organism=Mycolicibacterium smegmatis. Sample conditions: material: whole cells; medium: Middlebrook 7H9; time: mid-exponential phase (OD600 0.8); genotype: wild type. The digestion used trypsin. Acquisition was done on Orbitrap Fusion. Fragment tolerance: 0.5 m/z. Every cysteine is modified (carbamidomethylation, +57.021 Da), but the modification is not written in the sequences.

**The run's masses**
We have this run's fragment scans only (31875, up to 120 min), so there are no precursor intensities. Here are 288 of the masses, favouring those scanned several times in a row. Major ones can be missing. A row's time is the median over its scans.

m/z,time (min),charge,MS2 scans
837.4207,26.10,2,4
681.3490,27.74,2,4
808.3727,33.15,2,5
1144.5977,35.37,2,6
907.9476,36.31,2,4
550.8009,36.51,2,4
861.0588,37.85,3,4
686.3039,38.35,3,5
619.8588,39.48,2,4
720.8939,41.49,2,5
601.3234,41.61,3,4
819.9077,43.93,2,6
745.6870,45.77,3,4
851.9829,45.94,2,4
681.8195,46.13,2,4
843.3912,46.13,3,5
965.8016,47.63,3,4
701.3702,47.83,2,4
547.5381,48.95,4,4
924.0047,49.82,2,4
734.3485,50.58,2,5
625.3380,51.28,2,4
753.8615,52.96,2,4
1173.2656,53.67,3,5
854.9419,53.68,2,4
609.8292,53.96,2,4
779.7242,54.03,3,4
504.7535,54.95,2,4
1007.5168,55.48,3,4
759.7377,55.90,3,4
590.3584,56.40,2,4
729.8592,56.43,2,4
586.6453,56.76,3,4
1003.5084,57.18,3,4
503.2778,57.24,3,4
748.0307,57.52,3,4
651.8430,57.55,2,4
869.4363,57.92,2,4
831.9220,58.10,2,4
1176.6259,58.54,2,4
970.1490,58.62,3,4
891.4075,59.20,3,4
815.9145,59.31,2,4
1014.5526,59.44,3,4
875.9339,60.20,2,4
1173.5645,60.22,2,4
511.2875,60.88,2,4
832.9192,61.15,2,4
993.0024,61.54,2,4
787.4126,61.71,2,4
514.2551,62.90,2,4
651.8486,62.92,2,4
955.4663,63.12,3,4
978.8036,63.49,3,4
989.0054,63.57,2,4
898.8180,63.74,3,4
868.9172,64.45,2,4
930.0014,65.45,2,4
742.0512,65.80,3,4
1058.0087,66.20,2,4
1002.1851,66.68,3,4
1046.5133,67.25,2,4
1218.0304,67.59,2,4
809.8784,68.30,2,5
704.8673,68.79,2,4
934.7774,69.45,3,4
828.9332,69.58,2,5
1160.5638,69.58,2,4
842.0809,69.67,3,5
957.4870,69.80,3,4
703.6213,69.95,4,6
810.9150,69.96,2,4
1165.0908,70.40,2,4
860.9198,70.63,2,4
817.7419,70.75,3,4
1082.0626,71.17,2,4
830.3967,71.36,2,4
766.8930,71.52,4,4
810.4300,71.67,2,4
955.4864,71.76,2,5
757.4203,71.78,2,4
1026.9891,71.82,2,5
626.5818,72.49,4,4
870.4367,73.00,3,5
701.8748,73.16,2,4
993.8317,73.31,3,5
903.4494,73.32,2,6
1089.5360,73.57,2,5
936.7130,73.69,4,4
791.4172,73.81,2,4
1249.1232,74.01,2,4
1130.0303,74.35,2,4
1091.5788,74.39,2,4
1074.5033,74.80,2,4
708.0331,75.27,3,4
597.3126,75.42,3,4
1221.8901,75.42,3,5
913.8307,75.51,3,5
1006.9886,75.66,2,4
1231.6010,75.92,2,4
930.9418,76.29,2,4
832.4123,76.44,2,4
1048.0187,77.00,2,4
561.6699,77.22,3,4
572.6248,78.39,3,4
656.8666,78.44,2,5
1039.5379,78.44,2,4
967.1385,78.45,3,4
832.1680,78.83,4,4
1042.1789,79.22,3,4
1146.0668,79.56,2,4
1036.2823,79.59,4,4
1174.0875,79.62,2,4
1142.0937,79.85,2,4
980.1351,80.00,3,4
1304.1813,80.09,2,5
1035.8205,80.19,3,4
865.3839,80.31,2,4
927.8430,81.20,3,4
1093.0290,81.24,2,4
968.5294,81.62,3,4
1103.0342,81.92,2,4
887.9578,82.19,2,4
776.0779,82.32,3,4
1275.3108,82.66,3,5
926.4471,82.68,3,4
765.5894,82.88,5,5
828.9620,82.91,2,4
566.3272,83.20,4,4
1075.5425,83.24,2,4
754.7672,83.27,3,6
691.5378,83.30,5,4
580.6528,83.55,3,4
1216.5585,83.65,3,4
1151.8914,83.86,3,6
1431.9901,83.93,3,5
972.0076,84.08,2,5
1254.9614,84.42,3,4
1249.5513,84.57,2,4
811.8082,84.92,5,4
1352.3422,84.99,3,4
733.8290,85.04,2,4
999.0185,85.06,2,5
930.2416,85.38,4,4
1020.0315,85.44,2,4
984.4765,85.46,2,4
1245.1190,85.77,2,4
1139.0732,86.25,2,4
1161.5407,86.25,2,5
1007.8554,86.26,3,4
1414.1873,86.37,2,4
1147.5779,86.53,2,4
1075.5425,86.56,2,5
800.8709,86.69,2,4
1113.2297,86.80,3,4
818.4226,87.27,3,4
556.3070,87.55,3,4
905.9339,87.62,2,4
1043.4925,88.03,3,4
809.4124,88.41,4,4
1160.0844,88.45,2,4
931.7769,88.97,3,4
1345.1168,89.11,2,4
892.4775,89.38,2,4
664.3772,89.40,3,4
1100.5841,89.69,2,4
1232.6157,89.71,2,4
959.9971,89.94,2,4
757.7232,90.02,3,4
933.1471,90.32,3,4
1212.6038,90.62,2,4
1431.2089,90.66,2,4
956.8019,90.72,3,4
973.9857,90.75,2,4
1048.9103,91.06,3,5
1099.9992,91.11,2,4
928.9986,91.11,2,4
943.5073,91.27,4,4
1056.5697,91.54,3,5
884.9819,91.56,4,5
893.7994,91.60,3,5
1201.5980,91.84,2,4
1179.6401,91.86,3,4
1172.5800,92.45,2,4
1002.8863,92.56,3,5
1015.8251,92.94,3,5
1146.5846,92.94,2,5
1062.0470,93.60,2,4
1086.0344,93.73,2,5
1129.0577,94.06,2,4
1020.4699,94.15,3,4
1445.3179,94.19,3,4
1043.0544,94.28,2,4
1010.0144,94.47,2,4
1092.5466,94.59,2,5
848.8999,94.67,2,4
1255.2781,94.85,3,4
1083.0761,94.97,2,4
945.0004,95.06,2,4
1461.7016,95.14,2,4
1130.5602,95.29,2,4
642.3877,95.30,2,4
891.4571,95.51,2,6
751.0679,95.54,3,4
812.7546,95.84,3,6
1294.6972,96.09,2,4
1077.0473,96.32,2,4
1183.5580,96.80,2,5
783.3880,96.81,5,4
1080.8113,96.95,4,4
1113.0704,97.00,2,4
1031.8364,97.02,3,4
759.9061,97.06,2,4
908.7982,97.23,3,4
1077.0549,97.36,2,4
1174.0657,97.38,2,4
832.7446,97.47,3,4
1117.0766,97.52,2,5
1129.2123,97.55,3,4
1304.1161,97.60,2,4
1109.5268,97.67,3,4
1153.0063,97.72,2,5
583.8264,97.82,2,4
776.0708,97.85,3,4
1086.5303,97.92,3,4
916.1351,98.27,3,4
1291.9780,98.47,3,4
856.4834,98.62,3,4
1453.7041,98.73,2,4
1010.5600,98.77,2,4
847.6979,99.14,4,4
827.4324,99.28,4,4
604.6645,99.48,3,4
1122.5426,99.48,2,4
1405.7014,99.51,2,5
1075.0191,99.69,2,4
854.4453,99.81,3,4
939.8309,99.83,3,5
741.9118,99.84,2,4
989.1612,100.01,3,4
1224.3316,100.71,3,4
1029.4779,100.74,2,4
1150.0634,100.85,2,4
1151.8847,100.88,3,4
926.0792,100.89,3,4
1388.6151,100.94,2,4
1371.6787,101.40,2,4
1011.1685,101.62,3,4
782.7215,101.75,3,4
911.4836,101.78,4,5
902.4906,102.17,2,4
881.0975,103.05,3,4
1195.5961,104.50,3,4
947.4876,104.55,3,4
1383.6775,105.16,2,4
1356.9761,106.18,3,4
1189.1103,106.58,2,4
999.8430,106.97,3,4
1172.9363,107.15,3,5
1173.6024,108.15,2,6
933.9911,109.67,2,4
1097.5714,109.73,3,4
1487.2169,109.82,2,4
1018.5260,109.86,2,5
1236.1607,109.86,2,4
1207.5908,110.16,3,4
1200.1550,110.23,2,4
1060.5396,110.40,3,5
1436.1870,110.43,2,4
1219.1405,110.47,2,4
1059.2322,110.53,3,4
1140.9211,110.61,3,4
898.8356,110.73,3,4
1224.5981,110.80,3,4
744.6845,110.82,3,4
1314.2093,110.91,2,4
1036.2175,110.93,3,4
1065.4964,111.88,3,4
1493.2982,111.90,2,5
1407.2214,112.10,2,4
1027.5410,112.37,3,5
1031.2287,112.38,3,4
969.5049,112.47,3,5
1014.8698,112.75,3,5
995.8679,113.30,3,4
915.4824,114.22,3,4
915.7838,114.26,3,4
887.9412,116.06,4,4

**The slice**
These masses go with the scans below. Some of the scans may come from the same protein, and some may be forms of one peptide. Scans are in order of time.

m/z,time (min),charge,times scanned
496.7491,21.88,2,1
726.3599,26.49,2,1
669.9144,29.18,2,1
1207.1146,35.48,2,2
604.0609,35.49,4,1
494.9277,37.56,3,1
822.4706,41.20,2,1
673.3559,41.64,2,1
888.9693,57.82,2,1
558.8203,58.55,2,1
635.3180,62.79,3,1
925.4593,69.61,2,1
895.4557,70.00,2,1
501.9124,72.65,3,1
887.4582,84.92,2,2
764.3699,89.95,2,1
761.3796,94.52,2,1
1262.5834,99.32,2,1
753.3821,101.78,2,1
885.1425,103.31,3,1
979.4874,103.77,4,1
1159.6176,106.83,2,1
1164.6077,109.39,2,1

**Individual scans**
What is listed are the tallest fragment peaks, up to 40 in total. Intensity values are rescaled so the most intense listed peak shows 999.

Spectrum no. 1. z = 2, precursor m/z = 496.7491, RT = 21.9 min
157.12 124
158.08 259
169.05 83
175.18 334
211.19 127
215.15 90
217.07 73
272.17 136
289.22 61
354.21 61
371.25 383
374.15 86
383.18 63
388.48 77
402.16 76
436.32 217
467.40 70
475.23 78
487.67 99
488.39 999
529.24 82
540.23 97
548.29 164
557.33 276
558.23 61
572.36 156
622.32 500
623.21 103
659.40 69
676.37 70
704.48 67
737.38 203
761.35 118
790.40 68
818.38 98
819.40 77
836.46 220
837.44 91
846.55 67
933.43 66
Best candidate: RVDGEFGGR, 99%
From: Alanine dehydrogenase (ald, A0QVQ8)
What each peak is: [(157.12, "y1-H2O"), (158.08, "y1-NH3"), (175.18, "y1"), (215.15, "y2-NH3"), (272.17, "y3-NH3"), (289.22, "y3"), (354.21, "b3-NH3"), (371.25, "b3"), (436.32, "y4"), (487.67, "parent-H2O++"), (540.23, "b5-NH3"), (548.29, "y5-NH3"), (557.33, "b5"), (558.23, "b5 13C"), (622.32, "y6"), (623.21, "y6 13C"), (676.37, "a6"), (704.48, "b6"), (737.38, "y7"), (761.35, "b7"), (790.40, "a8"), (818.38, "b8"), (836.46, "y8"), (837.44, "y8 13C")]

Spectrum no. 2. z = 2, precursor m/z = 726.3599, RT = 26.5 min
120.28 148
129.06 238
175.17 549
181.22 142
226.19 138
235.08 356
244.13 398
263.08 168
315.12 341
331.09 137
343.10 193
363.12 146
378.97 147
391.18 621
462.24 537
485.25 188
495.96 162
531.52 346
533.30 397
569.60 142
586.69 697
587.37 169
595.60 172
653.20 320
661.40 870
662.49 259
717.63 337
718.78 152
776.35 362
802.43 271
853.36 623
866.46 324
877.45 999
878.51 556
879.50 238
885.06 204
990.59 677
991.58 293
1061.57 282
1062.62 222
Best candidate: FDQAITDKASAER, 99%
From: ErfK/YbiS/YcfS/YnhG family protein (MSMEG_1322, A0QS24)
What each peak is: [(175.17, "y1"), (235.08, "a2"), (263.08, "b2"), (331.09, "y6++"), (363.12, "a3"), (391.18, "b3"), (462.24, "y4 or b4"), (495.96, "y9++ or b9++"), (531.52, "y10++"), (533.30, "y5"), (595.60, "y11++"), (653.20, "y12++"), (661.40, "y6"), (662.49, "y6 13C"), (717.63, "parent-H2O++"), (776.35, "y7"), (877.45, "y8"), (878.51, "y8 13C"), (990.59, "y9"), (991.58, "y9 13C"), (1061.57, "y10"), (1062.62, "y10 13C")]

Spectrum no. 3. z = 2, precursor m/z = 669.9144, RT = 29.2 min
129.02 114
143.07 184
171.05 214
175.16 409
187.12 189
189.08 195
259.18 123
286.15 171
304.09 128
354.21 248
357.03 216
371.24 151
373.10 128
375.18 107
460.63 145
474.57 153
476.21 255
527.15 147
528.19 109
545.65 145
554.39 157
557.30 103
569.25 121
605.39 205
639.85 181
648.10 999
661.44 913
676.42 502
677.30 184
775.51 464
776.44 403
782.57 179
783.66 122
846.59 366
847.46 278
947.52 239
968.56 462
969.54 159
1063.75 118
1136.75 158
Best candidate: TLRGELLGKPVR, 90%
From: Short-chain dehydrogenase/reductase SDR (MSMEI_0908, I7FEW0)
What each peak is: [(175.16, "y1"), (187.12, "a2"), (354.21, "b3-NH3 or y3-NH3"), (371.24, "y3 or b3"), (557.30, "b5"), (782.57, "y7"), (968.56, "y9"), (969.54, "y9 13C"), (1136.75, "a11")]

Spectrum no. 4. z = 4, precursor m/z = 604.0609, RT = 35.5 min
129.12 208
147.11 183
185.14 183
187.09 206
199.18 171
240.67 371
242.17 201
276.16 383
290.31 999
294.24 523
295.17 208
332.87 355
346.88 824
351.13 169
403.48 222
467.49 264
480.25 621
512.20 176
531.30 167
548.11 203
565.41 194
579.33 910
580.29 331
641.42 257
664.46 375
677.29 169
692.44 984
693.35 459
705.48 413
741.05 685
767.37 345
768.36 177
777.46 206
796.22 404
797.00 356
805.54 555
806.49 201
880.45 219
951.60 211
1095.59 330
Best candidate: RGHEVIIQAGAGEGSAISDRDFK, 99%
From: Alanine dehydrogenase (ald, A0QVQ8)
What each peak is: [(129.12, "a1 or y1-H2O"), (147.11, "y1"), (240.67, "b4++"), (276.16, "y2-H2O"), (290.31, "b5++"), (294.24, "y2"), (346.88, "b6++"), (351.13, "b3"), (403.48, "b7++"), (467.49, "b8++"), (480.25, "b4"), (512.20, "b16+++"), (531.30, "b10++ or y16-H2O+++"), (565.41, "y4"), (579.33, "b5"), (580.29, "b5 13C"), (641.42, "y12++"), (664.46, "a6"), (677.29, "y13++"), (692.44, "b6"), (693.35, "b6 13C"), (705.48, "y14++"), (741.05, "y15++"), (767.37, "y6"), (768.36, "y6 13C"), (777.46, "a7"), (805.54, "b7"), (806.49, "b7 13C"), (880.45, "y7"), (951.60, "y8"), (1095.59, "y10")]

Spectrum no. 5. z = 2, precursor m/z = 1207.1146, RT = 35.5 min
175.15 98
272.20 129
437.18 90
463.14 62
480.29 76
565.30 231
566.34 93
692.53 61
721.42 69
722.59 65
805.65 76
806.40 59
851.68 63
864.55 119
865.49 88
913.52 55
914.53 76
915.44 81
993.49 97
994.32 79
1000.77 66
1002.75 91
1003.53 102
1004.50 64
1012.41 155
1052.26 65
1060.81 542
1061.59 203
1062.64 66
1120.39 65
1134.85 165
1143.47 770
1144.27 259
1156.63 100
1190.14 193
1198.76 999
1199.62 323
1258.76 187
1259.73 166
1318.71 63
Same neutral mass as scan 4, in a different charge state and at about the same time. The peaks in common include scan 4's b4, b6, b7 and y4.
Best candidate: RGHEVIIQAGAGEGSAISDRDFK, 99%
From: Alanine dehydrogenase (ald, A0QVQ8)
What each peak is: [(463.14, "b4-NH3"), (480.29, "b4"), (565.30, "y4"), (566.34, "y4 13C"), (692.53, "b6"), (805.65, "b7"), (915.44, "b8-H2O"), (1060.81, "b21++"), (1318.71, "b13")]

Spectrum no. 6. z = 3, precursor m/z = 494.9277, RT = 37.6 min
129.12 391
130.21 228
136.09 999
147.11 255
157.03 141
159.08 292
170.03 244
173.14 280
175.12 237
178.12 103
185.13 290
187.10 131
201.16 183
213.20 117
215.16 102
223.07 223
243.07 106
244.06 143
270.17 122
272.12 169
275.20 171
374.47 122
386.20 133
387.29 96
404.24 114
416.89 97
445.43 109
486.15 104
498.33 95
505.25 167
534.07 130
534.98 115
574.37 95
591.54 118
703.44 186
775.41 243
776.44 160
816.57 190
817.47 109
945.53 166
Best candidate: YSSSLELEEAVKK, 99%
From: Alanine dehydrogenase (ald, A0QVQ8)
What each peak is: [(129.12, "y1-H2O"), (136.09, "immonium Y"), (147.11, "y1"), (223.07, "a2 or y4++"), (275.20, "y2"), (445.43, "y4"), (574.37, "y5"), (703.44, "y6"), (816.57, "y7"), (817.47, "y7 13C"), (945.53, "y8")]

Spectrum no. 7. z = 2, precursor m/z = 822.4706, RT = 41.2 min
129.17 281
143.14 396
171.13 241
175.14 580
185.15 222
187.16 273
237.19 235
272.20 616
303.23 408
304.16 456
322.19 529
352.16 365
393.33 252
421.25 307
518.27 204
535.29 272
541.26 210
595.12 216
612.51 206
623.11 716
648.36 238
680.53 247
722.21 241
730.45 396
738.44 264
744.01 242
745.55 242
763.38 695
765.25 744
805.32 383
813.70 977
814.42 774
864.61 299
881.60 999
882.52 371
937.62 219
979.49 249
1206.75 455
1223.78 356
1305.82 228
Best candidate: PSHVNLDQIVIRPR, 99%
From: Short-chain dehydrogenase/reductase SDR (MSMEI_0908, I7FEW0)
What each peak is: [(175.14, "y1"), (185.15, "b2"), (272.20, "y2"), (304.16, "b3-H2O"), (322.19, "b3"), (393.33, "a4"), (421.25, "b4"), (518.27, "b5-NH3"), (535.29, "b5"), (541.26, "y4"), (612.51, "y10++"), (648.36, "b6"), (730.45, "y12++"), (763.38, "b7"), (813.70, "parent-H2O++"), (864.61, "y7-NH3"), (881.60, "y7"), (882.52, "y7 13C"), (1206.75, "y10-NH3"), (1223.78, "y10"), (1305.82, "y11-NH3")]

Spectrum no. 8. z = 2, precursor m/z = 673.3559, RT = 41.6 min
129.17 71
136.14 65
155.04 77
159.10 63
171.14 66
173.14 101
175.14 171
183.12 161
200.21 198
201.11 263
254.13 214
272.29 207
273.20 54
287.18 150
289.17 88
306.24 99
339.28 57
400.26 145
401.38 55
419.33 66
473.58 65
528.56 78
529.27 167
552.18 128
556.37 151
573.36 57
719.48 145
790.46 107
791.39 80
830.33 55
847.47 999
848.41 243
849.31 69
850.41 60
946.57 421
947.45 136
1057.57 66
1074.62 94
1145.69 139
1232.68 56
Best candidate: LSAQVGAYHLMR, 99%
From: Alanine dehydrogenase (ald, A0QVQ8)
What each peak is: [(136.14, "immonium Y"), (173.14, "a2"), (175.14, "y1"), (183.12, "b2-H2O"), (201.11, "b2"), (254.13, "b3-H2O"), (272.29, "b3"), (289.17, "y2-NH3"), (306.24, "y2"), (400.26, "b4"), (419.33, "y3"), (556.37, "y4 or b6"), (573.36, "y10++"), (719.48, "y5"), (790.46, "y6 or b8"), (830.33, "y7-NH3"), (847.47, "y7"), (848.41, "y7 13C"), (946.57, "y8"), (947.45, "y8 13C"), (1057.57, "y9-NH3"), (1074.62, "y9"), (1145.69, "y10"), (1232.68, "y11")]

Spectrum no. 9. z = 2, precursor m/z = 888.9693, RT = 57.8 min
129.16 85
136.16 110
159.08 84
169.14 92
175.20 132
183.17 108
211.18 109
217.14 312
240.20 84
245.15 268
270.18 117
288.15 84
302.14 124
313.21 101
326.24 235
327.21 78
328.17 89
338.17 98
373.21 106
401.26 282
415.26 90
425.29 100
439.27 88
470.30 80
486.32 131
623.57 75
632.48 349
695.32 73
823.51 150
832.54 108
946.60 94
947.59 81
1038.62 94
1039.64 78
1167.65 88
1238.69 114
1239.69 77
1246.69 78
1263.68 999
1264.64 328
Best candidate: MLVGIPTEIKNNEYR, 99%
From: Alanine dehydrogenase (ald, A0QVQ8)
What each peak is: [(136.16, "immonium Y"), (175.20, "y1"), (217.14, "a2"), (245.15, "b2"), (326.24, "b3-H2O"), (338.17, "y2"), (373.21, "a4"), (401.26, "b4"), (486.32, "a5"), (623.57, "y10-H2O++"), (632.48, "y10++"), (695.32, "y5"), (823.51, "y6 or b8-H2O"), (1246.69, "y10-NH3"), (1263.68, "y10"), (1264.64, "y10 13C")]

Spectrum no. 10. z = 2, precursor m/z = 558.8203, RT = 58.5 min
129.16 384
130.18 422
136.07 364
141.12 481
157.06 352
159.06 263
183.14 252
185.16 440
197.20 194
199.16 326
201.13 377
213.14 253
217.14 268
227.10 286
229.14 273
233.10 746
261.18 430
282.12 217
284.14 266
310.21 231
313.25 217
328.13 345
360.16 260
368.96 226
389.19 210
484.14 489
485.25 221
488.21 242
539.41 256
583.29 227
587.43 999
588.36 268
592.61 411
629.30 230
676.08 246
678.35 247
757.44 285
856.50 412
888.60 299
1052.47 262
Best candidate: M(+15.99)LVGIPTEIK, 99%
From: Alanine dehydrogenase (ald, A0QVQ8)
What each peak is: [(129.16, "y1-H2O"), (233.10, "a2"), (261.18, "b2"), (360.16, "b3"), (389.19, "y3"), (587.43, "y5"), (588.36, "y5 13C"), (757.44, "y7"), (856.50, "y8")]

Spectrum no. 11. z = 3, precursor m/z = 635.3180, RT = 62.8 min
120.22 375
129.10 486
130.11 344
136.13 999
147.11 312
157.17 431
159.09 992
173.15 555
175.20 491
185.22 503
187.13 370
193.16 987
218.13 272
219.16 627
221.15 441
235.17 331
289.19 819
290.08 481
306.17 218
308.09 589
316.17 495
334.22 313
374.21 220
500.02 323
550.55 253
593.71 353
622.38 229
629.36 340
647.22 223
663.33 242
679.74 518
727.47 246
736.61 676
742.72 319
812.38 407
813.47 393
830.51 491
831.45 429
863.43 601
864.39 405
Best candidate: VSFVIGDSHVSIADDNTK, 99%
From: ErfK/YbiS/YcfS/YnhG family protein (MSMEG_1322, A0QS24)
What each peak is: [(120.22, "immonium F"), (129.10, "y1-H2O"), (147.11, "y1"), (159.09, "a2"), (187.13, "b2"), (306.17, "a3"), (334.22, "b3"), (550.55, "y10++"), (593.71, "y11++"), (629.36, "parent-H2O+++"), (663.33, "y6"), (679.74, "y13++"), (727.47, "y14-H2O++"), (736.61, "y14++"), (863.43, "y8"), (864.39, "y8 13C")]

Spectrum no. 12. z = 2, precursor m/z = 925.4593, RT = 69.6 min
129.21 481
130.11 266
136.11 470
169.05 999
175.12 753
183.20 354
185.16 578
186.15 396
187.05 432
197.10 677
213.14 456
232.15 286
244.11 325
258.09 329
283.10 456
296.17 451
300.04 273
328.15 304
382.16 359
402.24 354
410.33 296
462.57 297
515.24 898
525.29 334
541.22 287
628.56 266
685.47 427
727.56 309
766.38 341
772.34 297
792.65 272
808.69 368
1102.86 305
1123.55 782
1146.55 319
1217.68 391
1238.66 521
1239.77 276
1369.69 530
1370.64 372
Best candidate: ANPVVMDSSTYGLPVGSR, 99%
From: ErfK/YbiS/YcfS/YnhG family protein (MSMEG_1322, A0QS24)
What each peak is: [(136.11, "immonium Y"), (169.05, "b2-NH3"), (175.12, "y1"), (283.10, "b3"), (382.16, "b4"), (515.24, "y5"), (628.56, "y6"), (685.47, "y7 or y13++"), (1123.55, "y11"), (1238.66, "y12"), (1239.77, "y12 13C"), (1369.69, "y13"), (1370.64, "y13 13C")]

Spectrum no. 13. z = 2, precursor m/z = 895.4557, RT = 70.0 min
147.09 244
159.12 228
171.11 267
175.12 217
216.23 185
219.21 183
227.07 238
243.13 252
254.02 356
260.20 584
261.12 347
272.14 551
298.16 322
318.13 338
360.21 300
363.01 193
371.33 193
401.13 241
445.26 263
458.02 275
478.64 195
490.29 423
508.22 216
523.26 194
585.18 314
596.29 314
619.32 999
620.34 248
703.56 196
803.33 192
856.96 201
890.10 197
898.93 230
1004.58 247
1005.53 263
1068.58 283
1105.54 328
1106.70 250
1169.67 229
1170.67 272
Best candidate: TSTFALTNSTM(+15.99)PYVLK, 90%
From: Alanine dehydrogenase (ald, A0QVQ8)
What each peak is: [(147.09, "y1"), (171.11, "b2-H2O"), (243.13, "y2-NH3"), (260.20, "y2"), (272.14, "b3-H2O"), (490.29, "b5-H2O"), (508.22, "b5"), (585.18, "y10++"), (619.32, "y5"), (620.34, "y5 13C"), (1068.58, "y9"), (1169.67, "y10")]

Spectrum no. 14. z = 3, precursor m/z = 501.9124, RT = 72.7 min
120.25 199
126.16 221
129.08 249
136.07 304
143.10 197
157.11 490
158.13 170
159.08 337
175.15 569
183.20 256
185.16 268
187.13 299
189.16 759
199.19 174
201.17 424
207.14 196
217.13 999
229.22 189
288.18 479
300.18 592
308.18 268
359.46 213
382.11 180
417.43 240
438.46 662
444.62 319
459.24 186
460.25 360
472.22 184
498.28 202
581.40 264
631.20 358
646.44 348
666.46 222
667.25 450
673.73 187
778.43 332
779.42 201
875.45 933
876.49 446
Best candidate: SEAIDIPFGDFHR, 99%
From: Diacylglycerol O-acyltransferase (MSMEG_4705, A0R1C8)
What each peak is: [(120.25, "immonium F"), (157.11, "y1-H2O"), (175.15, "y1"), (189.16, "a2"), (199.19, "b2-H2O"), (217.13, "b2"), (288.18, "b3"), (438.46, "y7++"), (459.24, "y3"), (498.28, "b5-H2O"), (631.20, "y5"), (778.43, "y6"), (779.42, "y6 13C"), (875.45, "y7"), (876.49, "y7 13C")]

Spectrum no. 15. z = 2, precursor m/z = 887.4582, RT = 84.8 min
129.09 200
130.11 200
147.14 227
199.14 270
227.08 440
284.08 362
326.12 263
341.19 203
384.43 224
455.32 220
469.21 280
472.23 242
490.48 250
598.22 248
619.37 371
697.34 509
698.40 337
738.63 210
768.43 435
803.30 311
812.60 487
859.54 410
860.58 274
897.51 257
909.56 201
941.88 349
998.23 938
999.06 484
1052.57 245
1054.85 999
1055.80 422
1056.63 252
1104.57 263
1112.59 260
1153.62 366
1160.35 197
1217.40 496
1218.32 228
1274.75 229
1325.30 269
Relative to scan 13, the neutral mass is about 15.99 Da lighter. Recurring here: that scan's y1 and y5. Shifted by that mass: that scan's y9 to 1052.57, y10 to 1153.62.
Best candidate: TSTFALTNSTMPYVLK, 90%
From: Alanine dehydrogenase (ald, A0QVQ8)
What each peak is: [(129.09, "y1-H2O"), (130.11, "y1-NH3"), (147.14, "y1"), (341.19, "y3-H2O"), (619.37, "y5"), (1052.57, "y9"), (1153.62, "y10")]

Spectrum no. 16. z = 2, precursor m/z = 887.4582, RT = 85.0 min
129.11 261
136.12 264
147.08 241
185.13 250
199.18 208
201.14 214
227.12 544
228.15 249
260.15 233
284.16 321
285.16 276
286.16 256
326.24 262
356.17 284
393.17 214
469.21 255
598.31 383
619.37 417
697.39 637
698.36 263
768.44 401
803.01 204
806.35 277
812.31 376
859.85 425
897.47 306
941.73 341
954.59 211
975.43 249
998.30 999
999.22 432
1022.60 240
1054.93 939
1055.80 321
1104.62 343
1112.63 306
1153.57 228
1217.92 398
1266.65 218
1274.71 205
Same precursor as scan 15 and at about the same time. The peaks in common include that scan's y1, y5 and y10.
Best candidate: TSTFALTNSTMPYVLK, 90%
From: Alanine dehydrogenase (ald, A0QVQ8)
What each peak is: [(129.11, "y1-H2O"), (136.12, "immonium Y"), (147.08, "y1"), (260.15, "y2"), (619.37, "y5"), (1153.57, "y10"), (1266.65, "y11")]

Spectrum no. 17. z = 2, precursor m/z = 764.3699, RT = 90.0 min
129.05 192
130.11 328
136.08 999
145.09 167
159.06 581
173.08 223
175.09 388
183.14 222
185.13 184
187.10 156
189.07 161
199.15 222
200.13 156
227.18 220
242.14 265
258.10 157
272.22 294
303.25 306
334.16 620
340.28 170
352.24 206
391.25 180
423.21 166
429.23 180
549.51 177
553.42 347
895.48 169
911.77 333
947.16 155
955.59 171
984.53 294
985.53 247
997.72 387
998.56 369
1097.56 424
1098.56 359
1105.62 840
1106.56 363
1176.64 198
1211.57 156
Best candidate: STYAPLELFDTDR, 99%
From: Acyl CoA dehydrogenase (MSMEI_6506, I7GBF0)
What each peak is: [(136.08, "immonium Y"), (175.09, "y1"), (189.07, "b2"), (272.22, "y2-H2O"), (334.16, "b3-H2O"), (352.24, "b3"), (391.25, "y3"), (423.21, "b4"), (553.42, "y9++"), (895.48, "y7"), (1105.62, "y9"), (1106.56, "y9 13C"), (1176.64, "y10")]

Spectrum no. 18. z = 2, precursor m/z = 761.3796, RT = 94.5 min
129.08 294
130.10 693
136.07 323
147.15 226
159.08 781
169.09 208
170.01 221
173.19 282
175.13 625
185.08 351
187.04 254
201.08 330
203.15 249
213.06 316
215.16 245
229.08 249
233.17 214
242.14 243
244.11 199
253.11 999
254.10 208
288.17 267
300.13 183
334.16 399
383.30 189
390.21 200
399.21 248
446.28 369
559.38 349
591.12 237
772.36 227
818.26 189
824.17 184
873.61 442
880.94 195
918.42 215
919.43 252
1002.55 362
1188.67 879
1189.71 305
Best candidate: WM(+15.99)WETNVLGTLR, 99%
From: Short-chain dehydrogenase/reductase SDR (MSMEI_0908, I7FEW0)
What each peak is: [(175.13, "y1"), (288.17, "y2"), (334.16, "b2"), (446.28, "y4"), (559.38, "y5"), (772.36, "y7"), (873.61, "y8"), (1002.55, "y9"), (1188.67, "y10"), (1189.71, "y10 13C")]

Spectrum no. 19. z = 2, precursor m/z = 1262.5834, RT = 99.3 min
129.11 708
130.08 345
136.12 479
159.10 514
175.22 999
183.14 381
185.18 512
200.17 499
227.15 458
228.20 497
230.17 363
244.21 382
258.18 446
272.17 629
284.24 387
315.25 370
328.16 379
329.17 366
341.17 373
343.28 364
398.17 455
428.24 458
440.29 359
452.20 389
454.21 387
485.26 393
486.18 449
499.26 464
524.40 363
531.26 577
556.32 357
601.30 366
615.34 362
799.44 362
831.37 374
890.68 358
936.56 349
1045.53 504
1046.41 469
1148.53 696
Best candidate: LAAGDAIGCFGLTEPDFGSNPAGMR, 90%
From: Acyl CoA dehydrogenase (MSMEI_6506, I7GBF0)
What each peak is: [(175.22, "y1"), (185.18, "b2"), (228.20, "a3"), (428.24, "b5"), (499.26, "b6"), (531.26, "y5"), (936.56, "y9"), (1148.53, "y11")]

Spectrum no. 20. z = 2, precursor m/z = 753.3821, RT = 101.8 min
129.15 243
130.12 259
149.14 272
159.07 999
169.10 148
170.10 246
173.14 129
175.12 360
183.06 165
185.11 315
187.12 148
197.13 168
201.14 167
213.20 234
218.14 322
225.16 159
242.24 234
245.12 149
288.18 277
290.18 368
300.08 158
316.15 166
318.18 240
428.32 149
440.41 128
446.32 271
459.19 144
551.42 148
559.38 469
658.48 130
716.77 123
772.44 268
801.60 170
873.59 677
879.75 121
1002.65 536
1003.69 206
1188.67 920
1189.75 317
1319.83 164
Against scan 18, the neutral mass is about 15.99 Da lighter. Recurring here: that scan's y1, y2, y4, y5, y7, y8, y9 and y10. Shifted by that mass: scan 18's b2 to 318.18.
Best candidate: WMWETNVLGTLR, 99%
From: Short-chain dehydrogenase/reductase SDR (MSMEI_0908, I7FEW0)
What each peak is: [(175.12, "y1"), (288.18, "y2"), (290.18, "a2"), (300.08, "b2-H2O"), (318.18, "b2"), (428.32, "y4-H2O or y8-H2O++"), (446.32, "y4"), (559.38, "y5"), (658.48, "y6"), (772.44, "y7"), (873.59, "y8"), (1002.65, "y9"), (1003.69, "y9 13C"), (1188.67, "y10"), (1189.75, "y10 13C"), (1319.83, "y11")]

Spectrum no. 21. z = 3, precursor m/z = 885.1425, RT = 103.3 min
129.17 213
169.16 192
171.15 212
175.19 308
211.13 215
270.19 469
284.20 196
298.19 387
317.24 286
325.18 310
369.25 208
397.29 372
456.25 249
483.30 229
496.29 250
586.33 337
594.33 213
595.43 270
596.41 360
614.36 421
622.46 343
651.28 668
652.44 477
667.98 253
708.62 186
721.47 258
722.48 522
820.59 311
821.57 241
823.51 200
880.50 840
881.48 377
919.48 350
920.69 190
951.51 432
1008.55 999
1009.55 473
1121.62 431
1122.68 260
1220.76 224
Best candidate: GVLMGGVPGVAPAEVVVIGAGTAGYNAAR, 90%
From: Alanine dehydrogenase (ald, A0QVQ8)
What each peak is: [(129.17, "a2"), (175.19, "y1"), (270.19, "b3"), (317.24, "y3"), (594.33, "y5"), (596.41, "b7-H2O"), (614.36, "b7"), (651.28, "y6"), (667.98, "b15++"), (708.62, "b16-H2O++"), (722.48, "y7"), (823.51, "y8 or b18++"), (880.50, "y9"), (881.48, "y9 13C"), (951.51, "y10"), (1008.55, "y11"), (1009.55, "y11 13C"), (1121.62, "y12"), (1122.68, "y12 13C"), (1220.76, "y13")]

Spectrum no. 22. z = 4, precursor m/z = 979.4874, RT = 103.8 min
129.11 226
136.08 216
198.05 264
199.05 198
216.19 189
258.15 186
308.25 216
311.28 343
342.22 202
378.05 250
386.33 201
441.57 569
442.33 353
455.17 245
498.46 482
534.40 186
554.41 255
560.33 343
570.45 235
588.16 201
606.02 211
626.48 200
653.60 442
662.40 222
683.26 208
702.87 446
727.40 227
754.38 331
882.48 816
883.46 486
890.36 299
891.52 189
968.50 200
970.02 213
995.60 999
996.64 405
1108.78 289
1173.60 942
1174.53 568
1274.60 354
Best candidate: none found

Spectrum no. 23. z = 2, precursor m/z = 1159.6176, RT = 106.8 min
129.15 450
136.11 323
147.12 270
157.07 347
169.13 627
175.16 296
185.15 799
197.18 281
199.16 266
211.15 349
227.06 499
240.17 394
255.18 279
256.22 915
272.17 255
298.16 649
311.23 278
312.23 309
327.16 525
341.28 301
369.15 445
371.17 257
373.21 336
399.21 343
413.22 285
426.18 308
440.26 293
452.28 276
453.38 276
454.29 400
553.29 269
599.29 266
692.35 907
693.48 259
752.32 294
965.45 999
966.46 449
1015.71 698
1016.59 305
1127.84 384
Best candidate: ALAIAPSLFATGLTEGIPDDFAK, 90%
From: Short-chain dehydrogenase/reductase SDR (MSMEI_2222, I7FZP6)
What each peak is: [(129.15, "y1-H2O"), (147.12, "y1"), (157.07, "a2"), (185.15, "b2"), (256.22, "b3"), (341.28, "a4"), (369.15, "b4"), (440.26, "b5"), (692.35, "y6"), (693.48, "y6 13C")]

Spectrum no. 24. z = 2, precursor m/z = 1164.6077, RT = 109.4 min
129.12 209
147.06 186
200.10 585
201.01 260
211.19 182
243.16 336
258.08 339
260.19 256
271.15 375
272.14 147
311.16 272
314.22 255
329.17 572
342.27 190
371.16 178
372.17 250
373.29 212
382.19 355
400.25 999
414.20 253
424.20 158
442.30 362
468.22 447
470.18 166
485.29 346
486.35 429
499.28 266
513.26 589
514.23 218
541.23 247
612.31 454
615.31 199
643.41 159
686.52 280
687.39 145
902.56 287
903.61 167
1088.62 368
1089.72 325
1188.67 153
Best candidate: AAGAEIVNTADQVWSEAELLLK, 99%
From: Alanine dehydrogenase (ald, A0QVQ8)
What each peak is: [(129.12, "y1-H2O"), (147.06, "y1"), (200.10, "b3"), (243.16, "a4 or y2-NH3"), (260.19, "y2"), (271.15, "b4"), (372.17, "a5"), (373.29, "y3"), (382.19, "b5-H2O"), (400.25, "b5"), (485.29, "a6"), (486.35, "y4"), (513.26, "b6"), (514.23, "b6 13C"), (612.31, "b7"), (615.31, "y5"), (686.52, "y6"), (687.39, "y6 13C"), (902.56, "y8"), (903.61, "y8 13C"), (1088.62, "y9")]

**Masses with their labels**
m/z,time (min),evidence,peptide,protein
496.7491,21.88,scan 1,RVDGEFGGR,ald
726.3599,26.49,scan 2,FDQAITDKASAER,ErfK/YbiS/YcfS/YnhG family protein (A0QS24)
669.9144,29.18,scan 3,TLRGELLGKPVR,Short-chain dehydrogenase/reductase SDR (I7FEW0)
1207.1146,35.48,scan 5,RGHEVIIQAGAGEGSAISDRDFK,ald
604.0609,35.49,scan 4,RGHEVIIQAGAGEGSAISDRDFK,ald
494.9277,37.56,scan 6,YSSSLELEEAVKK,ald
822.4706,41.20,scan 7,PSHVNLDQIVIRPR,Short-chain dehydrogenase/reductase SDR (I7FEW0)
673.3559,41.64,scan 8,LSAQVGAYHLMR,ald
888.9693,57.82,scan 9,MLVGIPTEIKNNEYR,ald
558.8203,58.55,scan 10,M(+15.99)LVGIPTEIK,ald
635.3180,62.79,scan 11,VSFVIGDSHVSIADDNTK,ErfK/YbiS/YcfS/YnhG family protein (A0QS24)
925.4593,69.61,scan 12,ANPVVMDSSTYGLPVGSR,ErfK/YbiS/YcfS/YnhG family protein (A0QS24)
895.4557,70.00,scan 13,TSTFALTNSTM(+15.99)PYVLK,ald
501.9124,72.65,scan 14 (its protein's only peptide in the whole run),SEAIDIPFGDFHR,Diacylglycerol O-acyltransferase (A0R1C8) (rests on one peptide)
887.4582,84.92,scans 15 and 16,TSTFALTNSTMPYVLK,ald
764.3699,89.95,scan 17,STYAPLELFDTDR,Acyl CoA dehydrogenase (I7GBF0)
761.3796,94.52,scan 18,WM(+15.99)WETNVLGTLR,Short-chain dehydrogenase/reductase SDR (I7FEW0)
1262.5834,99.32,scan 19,LAAGDAIGCFGLTEPDFGSNPAGMR,Acyl CoA dehydrogenase (I7GBF0)
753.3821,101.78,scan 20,WMWETNVLGTLR,Short-chain dehydrogenase/reductase SDR (I7FEW0)
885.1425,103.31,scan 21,GVLMGGVPGVAPAEVVVIGAGTAGYNAAR,ald
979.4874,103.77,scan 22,not assigned,-
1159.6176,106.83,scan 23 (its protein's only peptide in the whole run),ALAIAPSLFATGLTEGIPDDFAK,Short-chain dehydrogenase/reductase SDR (I7FZP6) (rests on one peptide)
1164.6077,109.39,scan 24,AAGAEIVNTADQVWSEAELLLK,ald

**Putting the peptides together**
- Scans 1, 4, 5, 6, 8, 9, 10, 13, 15, 16, 21 and 24: 9 peptides of Alanine dehydrogenase (ald, A0QVQ8). These scans cover residues 1-15, 29-73, 140-151, 157-185, 206-214, 219-231 and 308-323 of its 371 residues.
- Scans 2, 11 and 12: 3 peptides of ErfK/YbiS/YcfS/YnhG family protein (MSMEG_1322, A0QS24). These scans cover residues 177-189, 248-265 and 311-328 of its 420 residues.
- Scans 3, 7, 18 and 20: 3 peptides of Short-chain dehydrogenase/reductase SDR (MSMEI_0908, I7FEW0). These scans cover residues 103-114, 162-173 and 224-237 of its 249 residues.
- Scans 17 and 19: 2 peptides of Acyl CoA dehydrogenase (MSMEI_6506, I7GBF0). These scans cover residues 10-22 and 132-156 of its 397 residues.